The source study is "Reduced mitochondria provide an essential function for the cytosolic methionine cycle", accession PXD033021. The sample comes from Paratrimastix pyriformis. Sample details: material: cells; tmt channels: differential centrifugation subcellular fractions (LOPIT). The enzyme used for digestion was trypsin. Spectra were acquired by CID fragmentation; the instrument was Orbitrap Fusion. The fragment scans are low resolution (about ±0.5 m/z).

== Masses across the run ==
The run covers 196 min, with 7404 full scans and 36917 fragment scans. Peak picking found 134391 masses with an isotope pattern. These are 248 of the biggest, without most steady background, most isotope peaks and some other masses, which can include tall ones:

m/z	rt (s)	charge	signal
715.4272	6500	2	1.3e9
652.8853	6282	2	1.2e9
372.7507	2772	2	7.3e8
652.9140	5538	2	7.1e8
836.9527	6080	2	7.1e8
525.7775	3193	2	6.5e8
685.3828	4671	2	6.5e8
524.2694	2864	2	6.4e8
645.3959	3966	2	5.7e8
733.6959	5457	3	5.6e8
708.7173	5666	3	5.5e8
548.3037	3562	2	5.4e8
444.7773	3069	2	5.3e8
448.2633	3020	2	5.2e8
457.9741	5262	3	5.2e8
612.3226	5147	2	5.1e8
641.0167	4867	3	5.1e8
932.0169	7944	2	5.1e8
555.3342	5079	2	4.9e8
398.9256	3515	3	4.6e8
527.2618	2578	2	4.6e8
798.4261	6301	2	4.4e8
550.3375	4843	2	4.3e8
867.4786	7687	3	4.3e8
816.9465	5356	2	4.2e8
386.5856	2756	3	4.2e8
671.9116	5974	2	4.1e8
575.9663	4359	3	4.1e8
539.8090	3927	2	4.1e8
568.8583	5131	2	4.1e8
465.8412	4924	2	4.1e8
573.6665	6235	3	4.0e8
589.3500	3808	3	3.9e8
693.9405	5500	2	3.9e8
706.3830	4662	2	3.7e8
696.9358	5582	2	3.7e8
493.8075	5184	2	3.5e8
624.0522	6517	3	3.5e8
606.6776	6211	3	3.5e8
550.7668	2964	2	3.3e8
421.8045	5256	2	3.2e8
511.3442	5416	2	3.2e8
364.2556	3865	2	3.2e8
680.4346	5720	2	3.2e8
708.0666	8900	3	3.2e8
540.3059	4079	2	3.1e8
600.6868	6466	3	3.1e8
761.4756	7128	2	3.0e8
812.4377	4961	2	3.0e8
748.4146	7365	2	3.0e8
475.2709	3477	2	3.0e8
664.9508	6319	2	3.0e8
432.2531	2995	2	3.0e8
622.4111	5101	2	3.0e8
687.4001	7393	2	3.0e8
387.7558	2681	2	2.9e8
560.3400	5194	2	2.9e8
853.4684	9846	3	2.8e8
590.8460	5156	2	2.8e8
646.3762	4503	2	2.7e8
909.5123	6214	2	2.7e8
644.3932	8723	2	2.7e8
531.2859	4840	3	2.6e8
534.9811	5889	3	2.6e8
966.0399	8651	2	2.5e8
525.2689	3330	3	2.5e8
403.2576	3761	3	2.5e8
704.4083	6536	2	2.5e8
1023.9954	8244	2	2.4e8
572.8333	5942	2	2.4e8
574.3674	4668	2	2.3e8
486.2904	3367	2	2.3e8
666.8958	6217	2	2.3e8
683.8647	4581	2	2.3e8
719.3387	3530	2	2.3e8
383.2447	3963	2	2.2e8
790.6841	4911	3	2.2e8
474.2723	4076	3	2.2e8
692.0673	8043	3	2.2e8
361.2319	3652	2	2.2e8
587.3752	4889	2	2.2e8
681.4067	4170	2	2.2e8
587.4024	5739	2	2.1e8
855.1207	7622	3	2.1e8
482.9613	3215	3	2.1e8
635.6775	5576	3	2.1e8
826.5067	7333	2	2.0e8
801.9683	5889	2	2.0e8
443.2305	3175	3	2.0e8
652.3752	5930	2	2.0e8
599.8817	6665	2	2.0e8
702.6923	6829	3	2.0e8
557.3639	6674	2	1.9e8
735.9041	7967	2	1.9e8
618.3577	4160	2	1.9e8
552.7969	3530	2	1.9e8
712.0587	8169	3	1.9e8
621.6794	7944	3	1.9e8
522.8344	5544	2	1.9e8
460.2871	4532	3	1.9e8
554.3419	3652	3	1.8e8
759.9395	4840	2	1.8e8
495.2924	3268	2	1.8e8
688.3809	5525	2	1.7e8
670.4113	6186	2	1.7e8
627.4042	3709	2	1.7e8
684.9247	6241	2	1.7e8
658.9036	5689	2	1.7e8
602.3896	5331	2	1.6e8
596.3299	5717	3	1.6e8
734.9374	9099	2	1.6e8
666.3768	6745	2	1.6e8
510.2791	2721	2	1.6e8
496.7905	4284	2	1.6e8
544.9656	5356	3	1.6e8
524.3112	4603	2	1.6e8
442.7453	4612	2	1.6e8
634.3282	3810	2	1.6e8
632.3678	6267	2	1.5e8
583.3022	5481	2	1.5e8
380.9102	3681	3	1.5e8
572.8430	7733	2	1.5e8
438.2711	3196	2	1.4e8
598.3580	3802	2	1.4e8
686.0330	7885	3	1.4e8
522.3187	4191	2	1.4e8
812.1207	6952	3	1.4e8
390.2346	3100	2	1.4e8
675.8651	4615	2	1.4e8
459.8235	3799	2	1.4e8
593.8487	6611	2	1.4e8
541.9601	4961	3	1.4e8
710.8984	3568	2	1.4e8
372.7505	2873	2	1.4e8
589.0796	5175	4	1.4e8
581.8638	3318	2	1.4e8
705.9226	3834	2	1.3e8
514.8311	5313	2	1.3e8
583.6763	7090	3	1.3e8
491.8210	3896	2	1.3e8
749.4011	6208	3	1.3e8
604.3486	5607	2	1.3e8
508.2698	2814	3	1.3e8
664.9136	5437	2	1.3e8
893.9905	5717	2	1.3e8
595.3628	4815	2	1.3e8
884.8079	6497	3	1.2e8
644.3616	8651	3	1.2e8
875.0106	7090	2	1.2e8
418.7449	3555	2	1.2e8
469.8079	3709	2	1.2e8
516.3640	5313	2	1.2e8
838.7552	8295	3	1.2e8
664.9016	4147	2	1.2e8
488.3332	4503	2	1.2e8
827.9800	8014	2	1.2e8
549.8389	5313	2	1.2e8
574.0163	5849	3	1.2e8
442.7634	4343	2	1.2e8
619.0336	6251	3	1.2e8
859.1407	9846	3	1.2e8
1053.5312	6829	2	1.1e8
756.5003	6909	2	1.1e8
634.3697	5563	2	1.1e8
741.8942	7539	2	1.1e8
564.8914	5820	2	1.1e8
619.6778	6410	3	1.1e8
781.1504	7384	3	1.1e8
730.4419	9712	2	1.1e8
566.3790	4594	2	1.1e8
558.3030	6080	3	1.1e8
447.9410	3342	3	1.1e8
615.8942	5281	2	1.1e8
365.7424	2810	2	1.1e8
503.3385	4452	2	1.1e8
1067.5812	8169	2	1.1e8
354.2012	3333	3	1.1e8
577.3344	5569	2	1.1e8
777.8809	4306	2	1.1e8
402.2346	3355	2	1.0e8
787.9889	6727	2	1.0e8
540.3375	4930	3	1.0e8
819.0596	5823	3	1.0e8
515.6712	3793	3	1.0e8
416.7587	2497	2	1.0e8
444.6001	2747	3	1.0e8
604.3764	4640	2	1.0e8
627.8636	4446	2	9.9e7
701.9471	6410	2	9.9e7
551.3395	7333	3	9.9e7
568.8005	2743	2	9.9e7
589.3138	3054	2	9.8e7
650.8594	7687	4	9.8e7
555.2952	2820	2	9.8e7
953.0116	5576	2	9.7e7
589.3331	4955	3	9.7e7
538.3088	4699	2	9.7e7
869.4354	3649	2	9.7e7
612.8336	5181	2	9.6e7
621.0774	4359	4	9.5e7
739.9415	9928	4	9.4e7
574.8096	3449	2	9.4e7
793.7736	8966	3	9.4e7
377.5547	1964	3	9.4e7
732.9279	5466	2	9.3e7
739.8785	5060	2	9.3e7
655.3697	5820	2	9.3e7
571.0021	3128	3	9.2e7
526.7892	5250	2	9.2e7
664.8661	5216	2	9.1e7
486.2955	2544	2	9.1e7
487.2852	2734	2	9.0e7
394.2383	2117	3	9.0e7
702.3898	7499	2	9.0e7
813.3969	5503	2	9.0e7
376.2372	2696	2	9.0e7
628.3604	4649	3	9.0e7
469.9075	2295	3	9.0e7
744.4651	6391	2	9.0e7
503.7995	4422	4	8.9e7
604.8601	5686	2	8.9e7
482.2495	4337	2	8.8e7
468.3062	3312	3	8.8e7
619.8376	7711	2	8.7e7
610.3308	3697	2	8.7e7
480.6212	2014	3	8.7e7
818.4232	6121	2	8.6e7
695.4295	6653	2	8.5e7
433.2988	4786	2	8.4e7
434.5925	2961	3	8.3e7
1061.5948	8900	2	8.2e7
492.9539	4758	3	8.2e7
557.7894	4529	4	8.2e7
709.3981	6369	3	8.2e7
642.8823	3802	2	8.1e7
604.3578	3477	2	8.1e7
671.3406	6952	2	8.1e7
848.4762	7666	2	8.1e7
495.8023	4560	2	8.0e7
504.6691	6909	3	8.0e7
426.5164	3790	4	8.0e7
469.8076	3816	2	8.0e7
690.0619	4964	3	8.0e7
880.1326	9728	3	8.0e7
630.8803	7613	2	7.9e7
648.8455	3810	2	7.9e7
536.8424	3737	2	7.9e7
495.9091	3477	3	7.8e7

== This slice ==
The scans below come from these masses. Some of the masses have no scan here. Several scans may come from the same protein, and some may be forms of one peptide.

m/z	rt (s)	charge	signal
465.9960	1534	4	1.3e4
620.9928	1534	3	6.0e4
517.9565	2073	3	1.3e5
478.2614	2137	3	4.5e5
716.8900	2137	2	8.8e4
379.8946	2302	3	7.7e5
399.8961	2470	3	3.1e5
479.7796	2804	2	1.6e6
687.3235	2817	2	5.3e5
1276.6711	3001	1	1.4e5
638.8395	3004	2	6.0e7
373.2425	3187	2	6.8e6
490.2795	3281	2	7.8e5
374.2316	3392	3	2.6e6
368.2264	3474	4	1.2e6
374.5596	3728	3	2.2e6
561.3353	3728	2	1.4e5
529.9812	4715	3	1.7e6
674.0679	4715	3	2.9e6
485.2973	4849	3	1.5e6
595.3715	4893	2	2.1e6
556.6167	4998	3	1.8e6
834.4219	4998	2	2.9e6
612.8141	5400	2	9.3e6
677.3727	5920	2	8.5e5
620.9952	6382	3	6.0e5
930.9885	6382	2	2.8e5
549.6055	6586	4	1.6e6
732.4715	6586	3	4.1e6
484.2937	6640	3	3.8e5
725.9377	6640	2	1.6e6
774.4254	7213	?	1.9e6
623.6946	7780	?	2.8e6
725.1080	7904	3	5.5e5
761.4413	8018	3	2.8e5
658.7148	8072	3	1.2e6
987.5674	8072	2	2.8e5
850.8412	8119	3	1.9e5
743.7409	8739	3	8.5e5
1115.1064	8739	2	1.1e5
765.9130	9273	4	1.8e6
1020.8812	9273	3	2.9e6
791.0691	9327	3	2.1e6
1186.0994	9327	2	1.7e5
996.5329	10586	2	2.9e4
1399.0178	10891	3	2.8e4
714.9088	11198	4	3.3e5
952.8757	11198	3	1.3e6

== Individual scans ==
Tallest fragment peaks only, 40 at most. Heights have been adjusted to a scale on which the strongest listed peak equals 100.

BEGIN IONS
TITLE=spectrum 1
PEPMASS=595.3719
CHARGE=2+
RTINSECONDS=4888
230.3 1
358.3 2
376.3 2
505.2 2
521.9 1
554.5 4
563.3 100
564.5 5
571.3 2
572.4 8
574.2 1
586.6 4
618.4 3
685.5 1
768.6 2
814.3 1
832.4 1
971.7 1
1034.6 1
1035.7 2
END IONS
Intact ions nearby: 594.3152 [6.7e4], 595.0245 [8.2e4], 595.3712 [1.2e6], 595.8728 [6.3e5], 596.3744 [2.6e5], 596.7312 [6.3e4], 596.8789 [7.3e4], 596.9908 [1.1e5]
Fragment assignments:
505.2  b3
554.5  y4-18
572.4  y4
586.6  p-18^2+
618.4  b4
Candidates:
- [TMT6plex]-FGAIRQIR | 90%

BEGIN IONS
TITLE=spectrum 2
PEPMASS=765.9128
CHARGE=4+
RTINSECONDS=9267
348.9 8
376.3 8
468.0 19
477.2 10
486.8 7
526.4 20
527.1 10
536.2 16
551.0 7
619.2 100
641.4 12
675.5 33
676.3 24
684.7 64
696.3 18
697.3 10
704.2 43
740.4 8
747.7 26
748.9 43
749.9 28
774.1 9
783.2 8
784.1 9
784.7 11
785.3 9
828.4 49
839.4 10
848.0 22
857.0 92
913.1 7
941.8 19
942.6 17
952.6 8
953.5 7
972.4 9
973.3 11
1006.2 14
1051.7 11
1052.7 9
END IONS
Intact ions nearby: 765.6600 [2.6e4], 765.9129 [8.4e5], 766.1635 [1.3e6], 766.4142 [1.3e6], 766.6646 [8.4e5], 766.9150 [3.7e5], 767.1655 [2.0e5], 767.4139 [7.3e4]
Fragment assignments:
348.9  y3^2+
376.3  y1
486.8  y5^2+
536.2  y2
551.0  y6^2+
641.4  b4
675.5  b11^2+
684.7  y9^2+
696.3  y3
697.3  y3 isotope
704.2  b12^2+
747.7  b13^2+
748.9  y10^2+
774.1  b14-18^2+
783.2  b14^2+
839.4  b6
913.1  y14^2+
941.8  y15^2+
952.6  b7
972.4  y5
1051.7  b8
1052.7  b8 isotope
Candidates:
- [TMT6plex]-LANLPTLVQGLGSAEPAVQFEC[Carbamidomethyl]C[Carbamidomethyl]K[TMT6plex] | 99%

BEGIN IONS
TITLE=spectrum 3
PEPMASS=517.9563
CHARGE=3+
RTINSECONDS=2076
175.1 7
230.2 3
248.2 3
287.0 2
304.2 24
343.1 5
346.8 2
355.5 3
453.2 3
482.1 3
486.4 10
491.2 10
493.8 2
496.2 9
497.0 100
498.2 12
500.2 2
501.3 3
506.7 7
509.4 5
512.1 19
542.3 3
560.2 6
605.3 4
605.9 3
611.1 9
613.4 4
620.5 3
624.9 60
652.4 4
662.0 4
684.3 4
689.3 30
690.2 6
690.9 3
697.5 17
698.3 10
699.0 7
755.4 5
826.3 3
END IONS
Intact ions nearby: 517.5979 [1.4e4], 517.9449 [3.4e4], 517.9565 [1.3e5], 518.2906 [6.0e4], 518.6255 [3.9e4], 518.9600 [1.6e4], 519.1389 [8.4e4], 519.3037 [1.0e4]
Fragment assignments:
175.1  y1
304.2  y2
343.1  b1
453.2  b2-18
482.1  b8^2+
512.1  p-18^3+
542.3  b3
605.3  y11^2+
613.4  b4
624.9  b10^2+
684.3  b5
689.3  b11^2+
755.4  b6
826.3  b7
Candidates:
- [TMT6plex]-IQAAAAAHREER | 99%

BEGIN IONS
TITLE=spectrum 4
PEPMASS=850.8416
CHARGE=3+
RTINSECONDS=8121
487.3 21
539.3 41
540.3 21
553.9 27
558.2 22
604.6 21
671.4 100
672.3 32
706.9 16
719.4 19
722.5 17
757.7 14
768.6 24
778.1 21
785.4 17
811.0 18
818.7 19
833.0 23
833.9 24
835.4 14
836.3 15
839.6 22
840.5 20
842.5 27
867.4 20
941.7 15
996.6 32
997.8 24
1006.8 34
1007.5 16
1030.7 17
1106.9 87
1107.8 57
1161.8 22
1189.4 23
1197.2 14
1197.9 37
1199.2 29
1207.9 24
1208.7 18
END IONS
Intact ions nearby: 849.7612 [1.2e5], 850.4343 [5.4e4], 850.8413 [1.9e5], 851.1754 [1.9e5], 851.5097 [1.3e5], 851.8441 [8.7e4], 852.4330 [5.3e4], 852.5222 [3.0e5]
Fragment assignments:
487.3  b3
539.3  y5
553.9  y8^2+
558.2  b4
604.6  y9^2+
671.4  b5
672.3  b5 isotope
768.6  b6
778.1  y12^2+
839.6  a7
842.5  y13^2+
867.4  b7
996.6  b8
997.8  b8 isotope
1006.8  b15^2+
1106.9  y8
1107.8  y8 isotope
1207.9  y9
Candidates:
- [TMT6plex]-EGAALPVEFSLTPLK[TMT6plex]PGPLR | 90%

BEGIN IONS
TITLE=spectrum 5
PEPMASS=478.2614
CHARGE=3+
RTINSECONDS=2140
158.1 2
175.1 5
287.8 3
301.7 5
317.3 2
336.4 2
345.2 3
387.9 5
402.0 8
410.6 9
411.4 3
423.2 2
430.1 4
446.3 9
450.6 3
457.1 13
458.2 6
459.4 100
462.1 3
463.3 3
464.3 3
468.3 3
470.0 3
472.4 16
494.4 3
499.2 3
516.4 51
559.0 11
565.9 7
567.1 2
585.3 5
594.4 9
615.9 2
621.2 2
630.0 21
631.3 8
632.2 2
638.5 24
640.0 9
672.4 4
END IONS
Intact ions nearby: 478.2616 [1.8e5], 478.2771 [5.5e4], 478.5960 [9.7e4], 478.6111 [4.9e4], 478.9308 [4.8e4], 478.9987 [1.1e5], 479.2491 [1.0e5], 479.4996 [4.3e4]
Fragment assignments:
158.1  y1-17
175.1  y1
459.4  b6^2+
516.4  y4 or b7^2+
565.9  b8^2+
585.3  b3-17
630.0  b9^2+
631.3  y5
632.2  y5 isotope
672.4  b4-17
Candidates:
- [TMT6plex]-RSESLDNVQR | 99%

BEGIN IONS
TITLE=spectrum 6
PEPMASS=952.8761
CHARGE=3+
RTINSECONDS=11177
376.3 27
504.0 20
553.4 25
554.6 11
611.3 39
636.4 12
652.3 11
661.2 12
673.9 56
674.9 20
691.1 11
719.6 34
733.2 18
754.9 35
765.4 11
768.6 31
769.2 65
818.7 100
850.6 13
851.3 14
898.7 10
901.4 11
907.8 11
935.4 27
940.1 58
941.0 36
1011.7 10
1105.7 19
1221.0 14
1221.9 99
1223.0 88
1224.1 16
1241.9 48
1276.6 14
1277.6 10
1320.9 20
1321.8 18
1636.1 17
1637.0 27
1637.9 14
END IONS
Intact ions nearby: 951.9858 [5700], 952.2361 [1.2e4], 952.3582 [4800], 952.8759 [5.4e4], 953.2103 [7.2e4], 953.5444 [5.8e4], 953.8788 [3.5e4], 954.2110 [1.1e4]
Fragment assignments:
376.3  y1
504.0  b7^2+
553.4  b8^2+
636.4  y3
661.2  y9^2+
691.1  b10^2+
719.6  b11^2+
765.4  y4
769.2  b12^2+
818.7  b13^2+
1011.7  y6
1105.7  b8
1221.9  y8
1223.0  y8 isotope
1320.9  y9
1321.8  y9 isotope
1636.1  b13
1637.0  y12
1637.9  y12 isotope
Candidates:
- [TMT6plex]-NPPIQQVVDC[Carbamidomethyl]GVVPIFVEFLK[TMT6plex] | 90%

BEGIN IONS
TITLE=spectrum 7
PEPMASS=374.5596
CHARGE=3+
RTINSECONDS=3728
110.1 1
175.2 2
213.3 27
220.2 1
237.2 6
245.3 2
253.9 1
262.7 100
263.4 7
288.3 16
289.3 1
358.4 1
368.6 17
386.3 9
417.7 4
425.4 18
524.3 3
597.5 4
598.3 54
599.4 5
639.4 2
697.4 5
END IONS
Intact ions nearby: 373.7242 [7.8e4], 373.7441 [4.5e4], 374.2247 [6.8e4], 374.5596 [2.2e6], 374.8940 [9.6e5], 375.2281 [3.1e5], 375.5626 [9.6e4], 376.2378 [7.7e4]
Fragment assignments:
110.1  immonium H
175.2  y1
213.3  y3^2+
262.7  y4^2+
288.3  y2
386.3  b2
417.7  b6^2+
425.4  y3
524.3  y4
598.3  b4
599.4  b4 isotope
639.4  y5
697.4  b5
Candidates:
- [TMT6plex]-GVPN[Deamidated]VHLR | 99%

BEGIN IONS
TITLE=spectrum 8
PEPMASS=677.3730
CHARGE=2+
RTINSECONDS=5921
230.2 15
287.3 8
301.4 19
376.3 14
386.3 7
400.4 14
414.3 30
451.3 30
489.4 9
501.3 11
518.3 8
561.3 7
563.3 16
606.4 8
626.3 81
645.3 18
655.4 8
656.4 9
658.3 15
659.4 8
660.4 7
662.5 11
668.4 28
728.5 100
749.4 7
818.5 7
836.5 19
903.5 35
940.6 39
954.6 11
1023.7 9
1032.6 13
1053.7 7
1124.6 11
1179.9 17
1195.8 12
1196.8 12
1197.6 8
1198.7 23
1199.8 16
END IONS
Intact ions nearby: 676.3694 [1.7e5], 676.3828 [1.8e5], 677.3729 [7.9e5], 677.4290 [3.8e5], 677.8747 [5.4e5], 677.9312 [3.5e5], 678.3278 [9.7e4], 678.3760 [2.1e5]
Fragment assignments:
287.3  b1
400.4  b2
501.3  y4-17
518.3  y4
563.3  b3
668.4  p-18^2+
749.4  b5
818.5  b6-18
836.5  b6
954.6  y8
1032.6  b8
1179.9  b9
Candidates:
- [TMT6plex]-GLYDASPVFR | 90%

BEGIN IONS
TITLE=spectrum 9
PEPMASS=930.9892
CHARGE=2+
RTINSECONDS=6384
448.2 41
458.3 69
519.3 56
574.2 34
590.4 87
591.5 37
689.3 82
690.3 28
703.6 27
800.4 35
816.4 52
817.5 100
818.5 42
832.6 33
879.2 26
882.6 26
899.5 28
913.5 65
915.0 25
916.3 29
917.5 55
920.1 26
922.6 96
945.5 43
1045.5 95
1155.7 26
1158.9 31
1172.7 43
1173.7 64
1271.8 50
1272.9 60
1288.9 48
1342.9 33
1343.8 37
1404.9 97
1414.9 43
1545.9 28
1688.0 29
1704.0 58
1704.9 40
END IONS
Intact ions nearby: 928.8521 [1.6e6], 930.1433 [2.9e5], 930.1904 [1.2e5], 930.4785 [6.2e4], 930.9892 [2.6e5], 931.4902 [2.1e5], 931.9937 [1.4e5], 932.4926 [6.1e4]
Fragment assignments:
448.2  b2
519.3  b3
574.2  y5
590.4  b4
591.5  b4 isotope
689.3  b5
690.3  b5 isotope
703.6  y6
800.4  b6-17
816.4  y7
817.5  b6
818.5  b6 isotope
899.5  b7-17
916.3  b7
945.5  y8
1045.5  b8
1155.7  y10-17
1158.9  b9
1172.7  y10
1271.8  y11
1342.9  y12
Candidates:
- [TMT6plex]-SMAAVQVEIEQAEAR | 99%

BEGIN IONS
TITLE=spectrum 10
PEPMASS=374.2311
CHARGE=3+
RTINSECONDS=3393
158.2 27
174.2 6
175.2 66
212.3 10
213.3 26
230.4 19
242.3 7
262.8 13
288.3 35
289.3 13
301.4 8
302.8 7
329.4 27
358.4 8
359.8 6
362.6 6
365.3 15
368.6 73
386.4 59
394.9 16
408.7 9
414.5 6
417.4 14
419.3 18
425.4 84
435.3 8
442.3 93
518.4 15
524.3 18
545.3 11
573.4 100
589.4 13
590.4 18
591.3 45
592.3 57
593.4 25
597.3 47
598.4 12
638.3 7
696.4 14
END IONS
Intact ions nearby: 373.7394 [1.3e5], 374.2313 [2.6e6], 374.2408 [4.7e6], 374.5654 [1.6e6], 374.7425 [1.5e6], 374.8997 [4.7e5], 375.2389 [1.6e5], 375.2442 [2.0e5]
Against scan 7, this peptide measures about 0.99 Da lighter. Recurring here: that scan's b2, b6^2+, y1, y2, y3, y3^2+, y4 and y4^2+.
Fragment assignments:
158.2  y1-17
175.2  y1
213.3  y3^2+
242.3  b3^2+
262.8  y4^2+
288.3  y2
358.4  a2
386.4  b2
417.4  b6^2+
425.4  y3
524.3  y4
597.3  b4
598.4  b4 isotope
638.3  y5
696.4  b5
Candidates:
- [TMT6plex]-GVPNVHLR | 99%

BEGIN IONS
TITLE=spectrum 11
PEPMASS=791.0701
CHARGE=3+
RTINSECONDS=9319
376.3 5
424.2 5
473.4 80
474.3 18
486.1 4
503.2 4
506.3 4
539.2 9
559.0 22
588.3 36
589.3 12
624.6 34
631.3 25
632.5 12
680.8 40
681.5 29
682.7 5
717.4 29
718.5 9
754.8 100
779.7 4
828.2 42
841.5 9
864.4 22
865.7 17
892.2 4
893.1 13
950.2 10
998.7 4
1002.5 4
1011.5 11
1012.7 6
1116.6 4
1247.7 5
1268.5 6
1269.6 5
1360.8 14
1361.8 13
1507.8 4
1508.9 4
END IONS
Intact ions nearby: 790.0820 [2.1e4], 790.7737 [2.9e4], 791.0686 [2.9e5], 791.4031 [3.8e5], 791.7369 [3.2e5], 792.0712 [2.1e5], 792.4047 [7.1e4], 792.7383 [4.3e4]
Fragment assignments:
376.3  y1
473.4  y2
474.3  y2 isotope
503.2  b2
506.3  y6^2+
559.0  b7^2+
588.3  y3
589.3  y3 isotope
624.6  b8^2+
631.3  b3
680.8  b9^2+
717.4  y4
718.5  y4 isotope
754.8  b10^2+
828.2  b11^2+
841.5  b5
864.4  y5
950.2  b13^2+
998.7  b14^2+
1011.5  y6
1116.6  b7
1247.7  b8
1360.8  b9
1361.8  b9 isotope
1507.8  b10
Candidates:
- [TMT6plex]-C[Carbamidomethyl]IQPLC[Carbamidomethyl]DMLFFEDPK[TMT6plex] | 99%

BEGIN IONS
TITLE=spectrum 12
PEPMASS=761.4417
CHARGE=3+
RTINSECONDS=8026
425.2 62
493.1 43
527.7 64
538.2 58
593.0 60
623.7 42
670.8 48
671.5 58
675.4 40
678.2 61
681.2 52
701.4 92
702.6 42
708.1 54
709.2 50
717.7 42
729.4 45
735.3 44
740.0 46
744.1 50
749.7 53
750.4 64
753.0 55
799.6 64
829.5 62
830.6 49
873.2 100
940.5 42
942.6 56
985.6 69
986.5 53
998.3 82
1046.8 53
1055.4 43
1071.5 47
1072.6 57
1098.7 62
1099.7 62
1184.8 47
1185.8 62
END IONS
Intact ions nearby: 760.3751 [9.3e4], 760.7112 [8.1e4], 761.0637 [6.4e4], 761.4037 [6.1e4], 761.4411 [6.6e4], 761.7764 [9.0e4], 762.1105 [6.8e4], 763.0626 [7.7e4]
Fragment assignments:
425.2  y3
593.0  y9^2+
670.8  b10^2+
678.2  y11^2+
701.4  y5
702.6  y5 isotope
799.6  b5
829.5  y6
873.2  b13^2+
942.6  y7
985.6  b7
986.5  b7 isotope
998.3  b15^2+
1098.7  b8
1184.8  y9
Candidates:
- [TMT6plex]-QVTLQEGIIELQYIHLR | 99%

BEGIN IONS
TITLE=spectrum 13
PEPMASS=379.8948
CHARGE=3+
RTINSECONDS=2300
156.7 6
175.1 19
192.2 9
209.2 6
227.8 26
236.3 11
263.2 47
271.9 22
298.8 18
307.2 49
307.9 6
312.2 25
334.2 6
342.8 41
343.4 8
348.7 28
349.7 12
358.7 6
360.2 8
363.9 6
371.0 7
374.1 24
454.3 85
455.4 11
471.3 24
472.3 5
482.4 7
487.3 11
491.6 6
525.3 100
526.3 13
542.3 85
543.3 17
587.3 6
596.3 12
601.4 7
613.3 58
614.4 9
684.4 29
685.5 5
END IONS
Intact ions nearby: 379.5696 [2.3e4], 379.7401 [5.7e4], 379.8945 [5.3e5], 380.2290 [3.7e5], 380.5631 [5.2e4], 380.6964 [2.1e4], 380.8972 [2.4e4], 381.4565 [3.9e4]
Against scan 3, this peptide measures about 414.18 Da lighter. The peaks in common include that scan's b3, b4, b5, b8^2+ and y1.
Fragment assignments:
156.7  y2^2+
175.1  y1
192.2  y3^2+
227.8  y4^2+
236.3  b2^2+
263.2  y5^2+
271.9  b3^2+
298.8  y6^2+
307.2  b4^2+
312.2  y2
342.8  b5^2+
374.1  p-18^3+
454.3  y4
455.4  y4 isotope
471.3  b2
472.3  b2 isotope
482.4  b8^2+
525.3  y5
526.3  y5 isotope
542.3  b3
543.3  b3 isotope
596.3  y6
613.3  b4
614.4  b4 isotope
684.4  b5
685.5  b5 isotope
Candidates:
- [TMT6plex]-IQAAAAAHR | 99%

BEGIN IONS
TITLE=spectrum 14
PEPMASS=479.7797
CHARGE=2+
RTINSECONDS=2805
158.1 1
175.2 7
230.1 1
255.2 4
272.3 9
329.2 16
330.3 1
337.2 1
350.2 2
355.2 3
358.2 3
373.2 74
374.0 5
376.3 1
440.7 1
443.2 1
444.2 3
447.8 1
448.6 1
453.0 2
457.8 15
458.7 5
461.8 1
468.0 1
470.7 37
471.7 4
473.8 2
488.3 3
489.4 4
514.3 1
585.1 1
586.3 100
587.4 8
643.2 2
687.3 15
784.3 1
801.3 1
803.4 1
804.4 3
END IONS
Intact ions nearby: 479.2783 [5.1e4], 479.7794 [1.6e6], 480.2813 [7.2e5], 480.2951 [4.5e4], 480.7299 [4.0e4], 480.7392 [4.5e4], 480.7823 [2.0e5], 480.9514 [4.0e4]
Fragment assignments:
175.2  y1
255.2  y2-17
272.3  y2
355.2  y3-18
358.2  b2
373.2  y3
470.7  p-18^2+
488.3  y4
586.3  b4
587.4  b4 isotope
687.3  b5
Candidates:
- [TMT6plex]-GALN[Deamidated]TPR | 99%

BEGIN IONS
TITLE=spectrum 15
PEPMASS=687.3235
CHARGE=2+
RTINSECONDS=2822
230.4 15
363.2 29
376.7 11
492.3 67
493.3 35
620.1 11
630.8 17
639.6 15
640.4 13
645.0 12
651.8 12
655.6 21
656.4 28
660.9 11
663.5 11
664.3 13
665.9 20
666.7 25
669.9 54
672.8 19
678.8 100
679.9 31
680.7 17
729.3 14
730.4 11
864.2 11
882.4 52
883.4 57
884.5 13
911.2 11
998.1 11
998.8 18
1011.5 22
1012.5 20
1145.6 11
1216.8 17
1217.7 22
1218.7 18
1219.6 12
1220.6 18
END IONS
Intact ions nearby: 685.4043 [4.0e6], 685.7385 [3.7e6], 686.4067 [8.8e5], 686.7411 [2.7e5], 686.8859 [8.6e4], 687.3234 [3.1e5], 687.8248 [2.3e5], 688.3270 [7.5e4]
Fragment assignments:
363.2  y3
492.3  y4
678.8  p-18^2+
864.2  b6-18
882.4  b6
1011.5  b7
Candidates:
- [TMT6plex]-FSSESDESTR | 90%

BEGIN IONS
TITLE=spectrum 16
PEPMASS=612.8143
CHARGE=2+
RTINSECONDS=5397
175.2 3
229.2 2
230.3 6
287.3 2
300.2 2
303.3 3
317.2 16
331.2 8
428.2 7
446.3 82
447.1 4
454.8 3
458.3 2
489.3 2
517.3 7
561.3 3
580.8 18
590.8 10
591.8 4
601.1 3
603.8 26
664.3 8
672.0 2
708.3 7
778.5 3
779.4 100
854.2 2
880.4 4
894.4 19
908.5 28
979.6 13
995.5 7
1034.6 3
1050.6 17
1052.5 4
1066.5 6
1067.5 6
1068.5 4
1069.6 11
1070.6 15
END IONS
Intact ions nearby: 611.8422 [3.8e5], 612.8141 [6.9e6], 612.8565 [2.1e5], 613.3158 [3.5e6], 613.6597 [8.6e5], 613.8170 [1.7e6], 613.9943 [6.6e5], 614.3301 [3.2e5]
Fragment assignments:
175.2  y1
229.2  y2-17
300.2  y3-17
303.3  a1
317.2  y3
331.2  b1
428.2  y4-18
446.3  y4
447.1  y4 isotope
489.3  a2
517.3  b2
561.3  y5
603.8  p-18^2+
664.3  b3
708.3  y6
779.4  b4
880.4  a5
894.4  y7
908.5  b5
979.6  b6
1050.6  b7
Candidates:
- [TMT6plex]-TWFDQ[Deamidated]AAR | 99%

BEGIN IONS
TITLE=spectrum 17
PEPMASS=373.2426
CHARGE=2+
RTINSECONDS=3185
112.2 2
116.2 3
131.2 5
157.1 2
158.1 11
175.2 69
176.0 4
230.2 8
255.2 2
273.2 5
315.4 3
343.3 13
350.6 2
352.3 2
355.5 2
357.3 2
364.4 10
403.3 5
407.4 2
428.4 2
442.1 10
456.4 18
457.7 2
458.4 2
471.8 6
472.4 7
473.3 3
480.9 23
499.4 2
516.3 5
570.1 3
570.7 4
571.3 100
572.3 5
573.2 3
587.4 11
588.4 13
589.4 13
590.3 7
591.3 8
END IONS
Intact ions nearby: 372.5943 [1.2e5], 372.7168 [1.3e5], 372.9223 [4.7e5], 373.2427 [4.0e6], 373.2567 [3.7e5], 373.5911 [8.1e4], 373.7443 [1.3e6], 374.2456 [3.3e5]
Fragment assignments: no ion series assigned
Candidates: unknown

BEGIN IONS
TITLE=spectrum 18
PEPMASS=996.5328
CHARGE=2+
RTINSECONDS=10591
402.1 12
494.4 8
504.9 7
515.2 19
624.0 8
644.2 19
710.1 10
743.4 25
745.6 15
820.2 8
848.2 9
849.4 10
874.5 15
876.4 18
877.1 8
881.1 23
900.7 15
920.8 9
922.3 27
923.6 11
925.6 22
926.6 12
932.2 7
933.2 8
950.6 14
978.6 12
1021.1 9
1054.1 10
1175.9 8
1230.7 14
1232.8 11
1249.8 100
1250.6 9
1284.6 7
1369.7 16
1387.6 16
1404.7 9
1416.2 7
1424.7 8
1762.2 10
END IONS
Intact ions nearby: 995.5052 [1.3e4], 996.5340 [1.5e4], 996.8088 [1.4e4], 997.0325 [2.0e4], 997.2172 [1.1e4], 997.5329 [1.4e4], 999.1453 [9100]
Fragment assignments:
402.1  b2
Candidates:
- [TMT6plex]-DGGGPEAQ[Deamidated]RVAPPARQR | 20%
- [TMT6plex]-DGGGPEAQRVAPPARQ[Deamidated]R | 15%

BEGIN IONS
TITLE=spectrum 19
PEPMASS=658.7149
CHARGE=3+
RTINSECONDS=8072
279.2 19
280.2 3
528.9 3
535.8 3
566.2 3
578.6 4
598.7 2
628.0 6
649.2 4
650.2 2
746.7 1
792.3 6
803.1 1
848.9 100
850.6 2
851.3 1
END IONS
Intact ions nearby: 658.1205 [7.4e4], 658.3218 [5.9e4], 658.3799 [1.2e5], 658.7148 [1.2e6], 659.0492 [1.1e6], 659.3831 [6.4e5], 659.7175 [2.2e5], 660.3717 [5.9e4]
Fragment assignments:
279.2  y2
528.9  b6^2+
578.6  b7^2+
628.0  b8^2+
649.2  y5
650.2  y5 isotope
792.3  b11^2+
848.9  b12^2+
Candidates:
- [TMT6plex]-GK[TMT6plex]PPFAVVAPC[Carbamidomethyl]LPY | 90%

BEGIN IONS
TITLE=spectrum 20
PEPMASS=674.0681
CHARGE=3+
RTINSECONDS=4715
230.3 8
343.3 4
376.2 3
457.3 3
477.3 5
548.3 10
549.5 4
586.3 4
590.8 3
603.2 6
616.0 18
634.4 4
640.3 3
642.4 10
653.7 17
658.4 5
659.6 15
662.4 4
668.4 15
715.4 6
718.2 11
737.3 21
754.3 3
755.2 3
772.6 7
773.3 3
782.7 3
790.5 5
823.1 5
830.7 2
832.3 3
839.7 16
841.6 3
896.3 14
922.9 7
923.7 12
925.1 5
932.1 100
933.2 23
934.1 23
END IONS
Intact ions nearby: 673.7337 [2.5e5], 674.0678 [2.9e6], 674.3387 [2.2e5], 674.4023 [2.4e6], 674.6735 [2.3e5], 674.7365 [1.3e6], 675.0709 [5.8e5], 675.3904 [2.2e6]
Fragment assignments:
343.3  b1
376.2  y1
457.3  b2
477.3  y2
548.3  y3
549.5  y3 isotope
586.3  b3
603.2  y7^2+
616.0  b7^2+
653.7  y8^2+
668.4  p-18^3+
715.4  b4
718.2  y9^2+
737.3  b9^2+
782.7  y10^2+
790.5  y5
823.1  b11^2+
839.7  y11^2+
Candidates:
- [TMT6plex]-LNEETGK[TMT6plex]LEATK[TMT6plex] | 99%

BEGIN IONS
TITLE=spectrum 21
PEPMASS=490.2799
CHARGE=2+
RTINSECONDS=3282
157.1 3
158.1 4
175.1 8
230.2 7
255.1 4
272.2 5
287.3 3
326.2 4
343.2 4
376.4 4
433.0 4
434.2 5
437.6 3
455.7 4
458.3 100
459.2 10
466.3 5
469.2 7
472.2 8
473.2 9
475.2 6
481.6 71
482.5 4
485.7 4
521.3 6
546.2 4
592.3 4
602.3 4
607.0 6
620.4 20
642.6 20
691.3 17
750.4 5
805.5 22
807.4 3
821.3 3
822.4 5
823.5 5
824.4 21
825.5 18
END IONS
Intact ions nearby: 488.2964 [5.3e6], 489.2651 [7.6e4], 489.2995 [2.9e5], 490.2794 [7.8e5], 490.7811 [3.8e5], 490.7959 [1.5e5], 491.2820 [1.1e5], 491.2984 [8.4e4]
Fragment assignments:
157.1  y1-18
158.1  y1-17
175.1  y1
230.2  y4^2+
287.3  b1
343.2  y3-17
434.2  b2
459.2  y4
481.6  p-18^2+
521.3  b3
546.2  y5
592.3  a4
602.3  b4-18
620.4  b4
691.3  b5
805.5  b6
Candidates:
- [TMT6plex]-GFSVANR | 99%

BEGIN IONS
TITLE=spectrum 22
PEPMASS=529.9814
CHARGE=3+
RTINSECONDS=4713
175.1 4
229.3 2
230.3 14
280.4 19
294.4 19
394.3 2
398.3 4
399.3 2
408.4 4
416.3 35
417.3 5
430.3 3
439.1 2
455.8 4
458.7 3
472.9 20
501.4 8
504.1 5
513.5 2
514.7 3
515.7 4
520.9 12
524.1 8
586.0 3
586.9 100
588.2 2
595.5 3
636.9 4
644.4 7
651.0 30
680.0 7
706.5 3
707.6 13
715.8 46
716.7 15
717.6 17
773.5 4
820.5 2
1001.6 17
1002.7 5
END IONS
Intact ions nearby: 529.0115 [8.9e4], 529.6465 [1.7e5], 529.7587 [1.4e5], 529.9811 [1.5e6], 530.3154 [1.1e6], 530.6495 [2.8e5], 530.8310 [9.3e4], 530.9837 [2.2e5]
Fragment assignments:
175.1  y1
294.4  b1^2+
398.3  y3-18
408.4  b3^2+
416.3  y3
417.3  y3 isotope
472.9  b4^2+
501.4  y8^2+
524.1  p-18^3+
586.9  b6^2+
644.4  y5
651.0  b7^2+
707.6  b8^2+
773.5  y6
1001.6  y8
1002.7  y8 isotope
Candidates:
- [TMT6plex]-K[TMT6plex]PMELDQLR | 95%

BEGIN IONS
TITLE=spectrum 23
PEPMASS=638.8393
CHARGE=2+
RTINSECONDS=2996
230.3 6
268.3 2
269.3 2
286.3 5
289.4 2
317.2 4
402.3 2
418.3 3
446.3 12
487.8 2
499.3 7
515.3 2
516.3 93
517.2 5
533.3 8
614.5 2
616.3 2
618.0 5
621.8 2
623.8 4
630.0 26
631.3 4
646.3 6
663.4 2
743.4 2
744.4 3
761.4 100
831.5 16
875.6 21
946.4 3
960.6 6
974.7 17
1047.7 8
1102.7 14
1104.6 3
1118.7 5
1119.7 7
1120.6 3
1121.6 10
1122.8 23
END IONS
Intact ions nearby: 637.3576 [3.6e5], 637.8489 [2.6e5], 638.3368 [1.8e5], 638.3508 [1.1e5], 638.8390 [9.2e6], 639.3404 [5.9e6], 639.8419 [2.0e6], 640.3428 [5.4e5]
Fragment assignments:
286.3  y2-17
317.2  b1
402.3  y3
418.3  a2
446.3  b2
499.3  y4-17
515.3  b3-18
516.3  y4
517.2  y4 isotope
533.3  b3
630.0  p-18^2+
646.3  b4
743.4  b5-18
744.4  y6
761.4  b5
831.5  y7
875.6  b6
946.4  a7
960.6  y8
974.7  b7
1102.7  b8
Candidates:
- [TMT6plex]-SESLDNVQR | 99%

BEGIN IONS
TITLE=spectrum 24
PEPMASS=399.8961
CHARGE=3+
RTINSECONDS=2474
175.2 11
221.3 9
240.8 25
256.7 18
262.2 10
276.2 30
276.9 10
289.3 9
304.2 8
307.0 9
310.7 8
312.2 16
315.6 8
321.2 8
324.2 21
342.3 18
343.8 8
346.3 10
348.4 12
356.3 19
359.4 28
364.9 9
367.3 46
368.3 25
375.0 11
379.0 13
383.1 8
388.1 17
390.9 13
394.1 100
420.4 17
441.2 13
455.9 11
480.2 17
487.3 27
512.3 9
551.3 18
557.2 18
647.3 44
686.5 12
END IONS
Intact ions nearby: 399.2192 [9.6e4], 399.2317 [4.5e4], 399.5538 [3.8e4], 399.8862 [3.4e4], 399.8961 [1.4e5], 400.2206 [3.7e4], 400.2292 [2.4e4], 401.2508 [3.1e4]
Fragment assignments: no ion series assigned
Candidates: unidentified

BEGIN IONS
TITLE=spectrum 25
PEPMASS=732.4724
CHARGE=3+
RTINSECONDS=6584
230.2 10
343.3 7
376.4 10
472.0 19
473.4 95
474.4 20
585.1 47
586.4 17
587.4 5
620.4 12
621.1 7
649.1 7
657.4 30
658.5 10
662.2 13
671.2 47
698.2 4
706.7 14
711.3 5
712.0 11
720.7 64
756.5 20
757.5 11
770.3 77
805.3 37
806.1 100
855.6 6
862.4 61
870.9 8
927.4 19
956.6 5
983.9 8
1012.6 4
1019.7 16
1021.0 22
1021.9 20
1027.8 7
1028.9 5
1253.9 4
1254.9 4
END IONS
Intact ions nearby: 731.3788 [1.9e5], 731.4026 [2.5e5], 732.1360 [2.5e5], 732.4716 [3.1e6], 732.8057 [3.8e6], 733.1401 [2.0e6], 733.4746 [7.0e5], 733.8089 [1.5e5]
Fragment assignments:
343.3  b1
376.4  y1
472.0  b4^2+
473.4  y2
474.4  y2 isotope
585.1  b6^2+
586.4  y3
587.4  y3 isotope
620.4  b7^2+
657.4  y4
658.5  y4 isotope
662.2  b8-18^2+
671.2  b8^2+
711.3  b9-18^2+
720.7  b9^2+
756.5  y5
757.5  y5 isotope
770.3  b10^2+
805.3  b11^2+
806.1  y11^2+
855.6  y6
862.4  b12^2+
870.9  y12^2+
927.4  y13^2+
956.6  y7
1027.8  y8
1028.9  y8 isotope
1253.9  y10
1254.9  y10 isotope
Candidates:
- [TMT6plex]-IIEK[TMT6plex]PEATVVALPK[TMT6plex] | 99%

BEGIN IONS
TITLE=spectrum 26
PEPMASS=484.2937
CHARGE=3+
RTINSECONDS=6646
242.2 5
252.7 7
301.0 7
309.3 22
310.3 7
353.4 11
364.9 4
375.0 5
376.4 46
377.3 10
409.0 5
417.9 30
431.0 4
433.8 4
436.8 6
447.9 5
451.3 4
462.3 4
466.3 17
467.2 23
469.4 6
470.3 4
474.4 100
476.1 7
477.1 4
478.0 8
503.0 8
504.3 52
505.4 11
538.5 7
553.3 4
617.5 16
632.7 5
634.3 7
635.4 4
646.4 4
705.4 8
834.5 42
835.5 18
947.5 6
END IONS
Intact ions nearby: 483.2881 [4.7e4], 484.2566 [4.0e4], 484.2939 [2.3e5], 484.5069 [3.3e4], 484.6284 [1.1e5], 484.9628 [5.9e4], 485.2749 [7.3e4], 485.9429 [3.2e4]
Fragment assignments:
252.7  y2^2+
353.4  b5^2+
364.9  y4-18^2+
376.4  y1
377.3  y1 isotope
417.9  b6^2+
466.3  y6^2+
474.4  b7^2+
504.3  y2
505.4  y2 isotope
538.5  b8^2+
617.5  y3
634.3  b4
635.4  b4 isotope
705.4  b5
834.5  b6
835.5  b6 isotope
947.5  b7
Candidates:
- [TMT6plex]-GFSLAELQK[TMT6plex] | 99%

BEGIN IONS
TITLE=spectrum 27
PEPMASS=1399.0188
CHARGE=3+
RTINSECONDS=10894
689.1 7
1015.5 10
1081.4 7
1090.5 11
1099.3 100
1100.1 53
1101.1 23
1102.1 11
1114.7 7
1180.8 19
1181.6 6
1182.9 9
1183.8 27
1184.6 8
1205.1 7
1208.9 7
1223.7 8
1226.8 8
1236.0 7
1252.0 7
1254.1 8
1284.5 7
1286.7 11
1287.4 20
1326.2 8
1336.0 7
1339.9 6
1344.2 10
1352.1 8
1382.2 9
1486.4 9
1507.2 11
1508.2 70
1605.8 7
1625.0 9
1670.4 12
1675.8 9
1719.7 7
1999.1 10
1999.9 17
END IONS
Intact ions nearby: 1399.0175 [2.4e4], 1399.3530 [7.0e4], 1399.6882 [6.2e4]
Fragment assignments:
1090.5  y20-18^2+
1099.3  y20^2+
1180.8  y21^2+
1182.9  b9
1252.0  a10
1507.2  y27^2+
1605.8  y29^2+
1625.0  b13
1999.1  b16
Candidates:
- [TMT6plex]-EC[Carbamidomethyl]VAPAEPVPETDPNYPPEVQSGLADDLTALLC[Carbamidomethyl]EIR | 60%

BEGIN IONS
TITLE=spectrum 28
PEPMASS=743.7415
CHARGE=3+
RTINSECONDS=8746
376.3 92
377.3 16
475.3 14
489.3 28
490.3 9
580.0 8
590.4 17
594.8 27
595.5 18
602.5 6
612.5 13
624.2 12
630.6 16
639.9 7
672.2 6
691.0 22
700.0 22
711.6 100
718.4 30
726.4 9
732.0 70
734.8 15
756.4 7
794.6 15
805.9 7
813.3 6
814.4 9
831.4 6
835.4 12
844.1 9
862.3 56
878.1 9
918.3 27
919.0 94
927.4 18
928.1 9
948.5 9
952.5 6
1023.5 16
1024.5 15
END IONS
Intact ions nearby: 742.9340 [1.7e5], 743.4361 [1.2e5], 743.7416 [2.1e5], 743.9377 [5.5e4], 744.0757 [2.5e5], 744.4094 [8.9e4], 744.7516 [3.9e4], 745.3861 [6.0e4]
Fragment assignments:
376.3  y1
377.3  y1 isotope
475.3  y2
590.4  y3
672.2  b4
691.0  b10-18^2+
700.0  b10^2+
718.4  y4
756.4  b11^2+
814.4  y5-17
831.4  y5
835.4  b5
878.1  b13^2+
927.4  b14^2+
948.5  b6
Candidates:
- [TMT6plex]-VDDLYIDSFTIQDVK[TMT6plex] | 99%

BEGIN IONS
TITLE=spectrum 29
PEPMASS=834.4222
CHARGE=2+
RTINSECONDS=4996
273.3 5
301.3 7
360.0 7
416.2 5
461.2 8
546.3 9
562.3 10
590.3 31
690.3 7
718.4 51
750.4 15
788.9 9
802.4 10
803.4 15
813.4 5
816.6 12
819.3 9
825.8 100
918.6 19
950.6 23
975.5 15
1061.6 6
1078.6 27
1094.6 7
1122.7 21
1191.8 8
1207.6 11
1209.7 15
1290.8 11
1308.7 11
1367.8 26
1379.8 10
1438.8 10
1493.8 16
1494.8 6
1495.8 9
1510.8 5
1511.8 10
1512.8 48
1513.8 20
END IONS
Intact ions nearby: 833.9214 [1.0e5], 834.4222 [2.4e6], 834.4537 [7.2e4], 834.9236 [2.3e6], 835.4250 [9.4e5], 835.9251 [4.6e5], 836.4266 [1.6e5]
Compared with scan 21, the neutral mass is about 688.28 Da heavier. The peaks in common include that scan's y5. Moved by the same mass: that scan's b1 to 975.5 (b7 here), b2 to 1122.7 (b8 here), b3 to 1209.7 (b9 here), b4 to 1308.7 (b10 here), b5 to 1379.8 (b11 here).
Fragment assignments:
273.3  a1
301.3  b1
461.2  b2
546.3  y5
562.3  a3
590.3  b3
690.3  a4
718.4  b4
750.4  y7
803.4  a5
813.4  b5-18
825.8  p-18^2+
918.6  b6
950.6  y9
975.5  b7
1061.6  y10-17
1078.6  y10
1094.6  a8
1122.7  b8
1191.8  b9-18
1207.6  y11
1209.7  b9
1290.8  b10-18
1308.7  b10
1367.8  y12
1379.8  b11
1493.8  b12
1494.8  b12 isotope
Candidates:
- [TMT6plex]-AC[Carbamidomethyl]EQLSGFSVANR | 99%

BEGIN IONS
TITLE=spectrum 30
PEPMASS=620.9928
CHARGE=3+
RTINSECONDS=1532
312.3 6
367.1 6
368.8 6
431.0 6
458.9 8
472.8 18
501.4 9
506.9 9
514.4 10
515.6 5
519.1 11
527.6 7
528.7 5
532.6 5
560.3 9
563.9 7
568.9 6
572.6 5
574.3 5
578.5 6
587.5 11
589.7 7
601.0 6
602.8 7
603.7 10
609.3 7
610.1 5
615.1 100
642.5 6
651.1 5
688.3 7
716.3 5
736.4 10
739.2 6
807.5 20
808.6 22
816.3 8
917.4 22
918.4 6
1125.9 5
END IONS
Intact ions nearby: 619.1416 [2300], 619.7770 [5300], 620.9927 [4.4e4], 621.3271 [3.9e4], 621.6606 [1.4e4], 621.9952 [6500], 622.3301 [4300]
Fragment assignments:
312.3  b3^2+
367.1  b1
368.8  b4^2+
472.8  b6^2+
514.4  b7-18^2+
527.6  y9^2+
560.3  y5
578.5  b8-18^2+
587.5  b8^2+
615.1  p-18^3+
642.5  b9-18^2+
688.3  y6
736.4  b4
807.5  b5
808.6  b12^2+
816.3  y7
917.4  y8
918.4  y8 isotope
Candidates:
- [TMT6plex]-HQQIAHTQQENAAR | 99%

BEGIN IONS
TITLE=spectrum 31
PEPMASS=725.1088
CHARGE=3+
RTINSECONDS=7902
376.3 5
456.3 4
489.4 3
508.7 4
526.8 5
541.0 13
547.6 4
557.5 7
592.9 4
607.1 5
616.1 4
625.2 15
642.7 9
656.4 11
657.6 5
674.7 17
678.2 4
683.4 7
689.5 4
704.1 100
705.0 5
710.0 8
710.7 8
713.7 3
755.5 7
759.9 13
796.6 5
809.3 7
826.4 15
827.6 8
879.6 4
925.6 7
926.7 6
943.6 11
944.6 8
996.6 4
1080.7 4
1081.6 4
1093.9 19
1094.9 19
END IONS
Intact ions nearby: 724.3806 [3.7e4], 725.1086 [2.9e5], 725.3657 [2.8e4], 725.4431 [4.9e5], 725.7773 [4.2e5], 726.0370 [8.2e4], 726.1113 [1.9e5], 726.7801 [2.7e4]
Fragment assignments:
456.3  y4
541.0  b7^2+
547.6  y11^2+
557.5  y5
625.2  b9^2+
656.4  y6
657.6  y6 isotope
674.7  b10^2+
683.4  b4
689.5  y13^2+
710.0  b11^2+
755.5  y7
759.9  b12^2+
796.6  b5
826.4  y8
827.6  y8 isotope
943.6  b6 or b16^2+
996.6  y10
1080.7  b7
1093.9  y11
Candidates:
- [TMT6plex]-LVQLLM[Oxidation]HPAVAVVTPALR | 99%

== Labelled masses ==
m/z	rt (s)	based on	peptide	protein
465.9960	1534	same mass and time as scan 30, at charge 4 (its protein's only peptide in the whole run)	[TMT6plex]-HQQIAHTQQENAAR	Uncharacterized protein (A0ABQ8UF24) (rests on one peptide)
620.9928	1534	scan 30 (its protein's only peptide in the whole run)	[TMT6plex]-HQQIAHTQQENAAR	Uncharacterized protein (A0ABQ8UF24) (rests on one peptide)
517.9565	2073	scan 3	[TMT6plex]-IQAAAAAHREER	Uncharacterized protein (A0ABQ8UN09)
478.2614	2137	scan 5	[TMT6plex]-RSESLDNVQR	60S ribosomal protein L13 (A0ABQ8UEC2)
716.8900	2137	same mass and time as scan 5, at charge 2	[TMT6plex]-RSESLDNVQR	60S ribosomal protein L13 (A0ABQ8UEC2)
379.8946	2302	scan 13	[TMT6plex]-IQAAAAAHR	Uncharacterized protein (A0ABQ8UN09)
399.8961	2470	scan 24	unassigned	-
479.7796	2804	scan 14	[TMT6plex]-GALN[Deamidated]TPR	60S ribosomal protein L13 (A0ABQ8UEC2)
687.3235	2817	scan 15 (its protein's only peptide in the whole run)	[TMT6plex]-FSSESDESTR	1-alkyl-2-acetylglycerophosphocholine esterase (A0ABQ8UPR0) (rests on one peptide)
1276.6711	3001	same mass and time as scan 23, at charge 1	[TMT6plex]-SESLDNVQR	60S ribosomal protein L13 (A0ABQ8UEC2)
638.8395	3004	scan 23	[TMT6plex]-SESLDNVQR	60S ribosomal protein L13 (A0ABQ8UEC2)
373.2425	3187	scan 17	unassigned	-
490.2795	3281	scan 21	[TMT6plex]-GFSVANR	Splicing factor 3B subunit 6 (A0ABQ8UTM9)
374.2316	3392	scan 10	[TMT6plex]-GVPNVHLR	60S ribosomal protein L13 (A0ABQ8UEC2)
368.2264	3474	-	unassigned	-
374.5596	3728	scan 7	[TMT6plex]-GVPN[Deamidated]VHLR	60S ribosomal protein L13 (A0ABQ8UEC2)
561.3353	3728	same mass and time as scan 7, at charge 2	[TMT6plex]-GVPN[Deamidated]VHLR	60S ribosomal protein L13 (A0ABQ8UEC2)
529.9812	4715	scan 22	[TMT6plex]-K[TMT6plex]PMELDQLR	Uncharacterized protein (A0ABQ8UN09)
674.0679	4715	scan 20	[TMT6plex]-LNEETGK[TMT6plex]LEATK[TMT6plex]	UDP-N-acetylglucosamine--dolichyl-phosphate N-acetylglucosaminephosphotransferase (A0ABQ8UUJ2)
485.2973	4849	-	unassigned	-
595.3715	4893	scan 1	[TMT6plex]-FGAIRQIR	Splicing factor 3B subunit 6 (A0ABQ8UTM9)
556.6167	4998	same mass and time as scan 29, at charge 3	[TMT6plex]-AC[Carbamidomethyl]EQLSGFSVANR	Splicing factor 3B subunit 6 (A0ABQ8UTM9)
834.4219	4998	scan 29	[TMT6plex]-AC[Carbamidomethyl]EQLSGFSVANR	Splicing factor 3B subunit 6 (A0ABQ8UTM9)
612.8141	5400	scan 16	[TMT6plex]-TWFDQ[Deamidated]AAR	60S ribosomal protein L13 (A0ABQ8UEC2)
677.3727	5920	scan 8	[TMT6plex]-GLYDASPVFR	-
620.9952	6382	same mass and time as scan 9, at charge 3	[TMT6plex]-SMAAVQVEIEQAEAR	Uncharacterized protein (A0ABQ8UN09)
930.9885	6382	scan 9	[TMT6plex]-SMAAVQVEIEQAEAR	Uncharacterized protein (A0ABQ8UN09)
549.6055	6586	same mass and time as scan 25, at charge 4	[TMT6plex]-IIEK[TMT6plex]PEATVVALPK[TMT6plex]	60S ribosomal protein L13 (A0ABQ8UEC2)
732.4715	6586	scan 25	[TMT6plex]-IIEK[TMT6plex]PEATVVALPK[TMT6plex]	60S ribosomal protein L13 (A0ABQ8UEC2)
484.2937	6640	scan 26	[TMT6plex]-GFSLAELQK[TMT6plex]	60S ribosomal protein L13 (A0ABQ8UEC2)
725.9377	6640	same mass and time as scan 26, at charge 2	[TMT6plex]-GFSLAELQK[TMT6plex]	60S ribosomal protein L13 (A0ABQ8UEC2)
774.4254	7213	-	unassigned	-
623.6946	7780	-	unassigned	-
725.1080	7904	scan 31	[TMT6plex]-LVQLLM[Oxidation]HPAVAVVTPALR	Importin subunit alpha (A0ABQ8UV00)
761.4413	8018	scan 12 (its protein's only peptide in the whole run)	[TMT6plex]-QVTLQEGIIELQYIHLR	Pheromone-regulated membrane protein 10 (A0ABQ8UKQ8) (rests on one peptide)
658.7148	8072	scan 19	[TMT6plex]-GK[TMT6plex]PPFAVVAPC[Carbamidomethyl]LPY	Importin subunit alpha (A0ABQ8UV00)
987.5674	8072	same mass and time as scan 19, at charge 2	[TMT6plex]-GK[TMT6plex]PPFAVVAPC[Carbamidomethyl]LPY	Importin subunit alpha (A0ABQ8UV00)
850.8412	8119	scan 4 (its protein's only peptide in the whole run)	[TMT6plex]-EGAALPVEFSLTPLK[TMT6plex]PGPLR	Deleted in lung and esophageal cancer protein 1 (A0ABQ8UNX1) (rests on one peptide)
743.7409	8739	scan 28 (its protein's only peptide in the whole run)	[TMT6plex]-VDDLYIDSFTIQDVK[TMT6plex]	Pre-rRNA-processing protein PNO1 (A0ABQ8UI55) (rests on one peptide)
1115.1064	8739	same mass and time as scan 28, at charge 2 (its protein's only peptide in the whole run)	[TMT6plex]-VDDLYIDSFTIQDVK[TMT6plex]	Pre-rRNA-processing protein PNO1 (A0ABQ8UI55) (rests on one peptide)
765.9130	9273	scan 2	[TMT6plex]-LANLPTLVQGLGSAEPAVQFEC[Carbamidomethyl]C[Carbamidomethyl]K[TMT6plex]	Importin subunit alpha (A0ABQ8UV00)
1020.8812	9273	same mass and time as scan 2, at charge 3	[TMT6plex]-LANLPTLVQGLGSAEPAVQFEC[Carbamidomethyl]C[Carbamidomethyl]K[TMT6plex]	Importin subunit alpha (A0ABQ8UV00)
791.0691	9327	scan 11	[TMT6plex]-C[Carbamidomethyl]IQPLC[Carbamidomethyl]DMLFFEDPK[TMT6plex]	Importin subunit alpha (A0ABQ8UV00)
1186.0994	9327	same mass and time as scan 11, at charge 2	[TMT6plex]-C[Carbamidomethyl]IQPLC[Carbamidomethyl]DMLFFEDPK[TMT6plex]	Importin subunit alpha (A0ABQ8UV00)
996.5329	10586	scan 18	[TMT6plex]-DGGGPEAQ[Deamidated]RVAPPARQR (only a guess)	UDP-N-acetylglucosamine--dolichyl-phosphate N-acetylglucosaminephosphotransferase (A0ABQ8UUJ2), if the peptide is right
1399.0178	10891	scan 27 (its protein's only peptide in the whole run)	[TMT6plex]-EC[Carbamidomethyl]VAPAEPVPETDPNYPPEVQSGLADDLTALLC[Carbamidomethyl]EIR (uncertain)	MYND-type domain-containing protein (A0ABQ8UVL0), if the peptide is right (rests on one peptide)
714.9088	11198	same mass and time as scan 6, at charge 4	[TMT6plex]-NPPIQQVVDC[Carbamidomethyl]GVVPIFVEFLK[TMT6plex]	Importin subunit alpha (A0ABQ8UV00)
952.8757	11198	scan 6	[TMT6plex]-NPPIQQVVDC[Carbamidomethyl]GVVPIFVEFLK[TMT6plex]	Importin subunit alpha (A0ABQ8UV00)

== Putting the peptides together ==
- Scans 1, 21 and 29: 3 peptides of Splicing factor 3B subunit 6 (PAPYR_1907, A0ABQ8UTM9). These scans cover residues 40-47 and 71-83 of its 128 residues.
- Scans 2, 6, 11, 19 and 31: 5 peptides of Importin subunit alpha (PAPYR_148, A0ABQ8UV00). These scans cover residues 75-98, 109-129, 235-248, 291-308 and 413-427 of its 590 residues.
- Scans 3, 9, 13 and 22: 4 peptides of Uncharacterized protein (PAPYR_3203, A0ABQ8UN09). These scans cover residues 554-568, 654-662 and 672-683 of its 1014 residues.
- Scans 5, 7, 10, 14, 16, 23, 25 and 26: 7 peptides of 60S ribosomal protein L13 (PAPYR_9281, A0ABQ8UEC2). These scans cover residues 7-14, 23-30, 74-82, 102-111 and 119-139 of its 150 residues.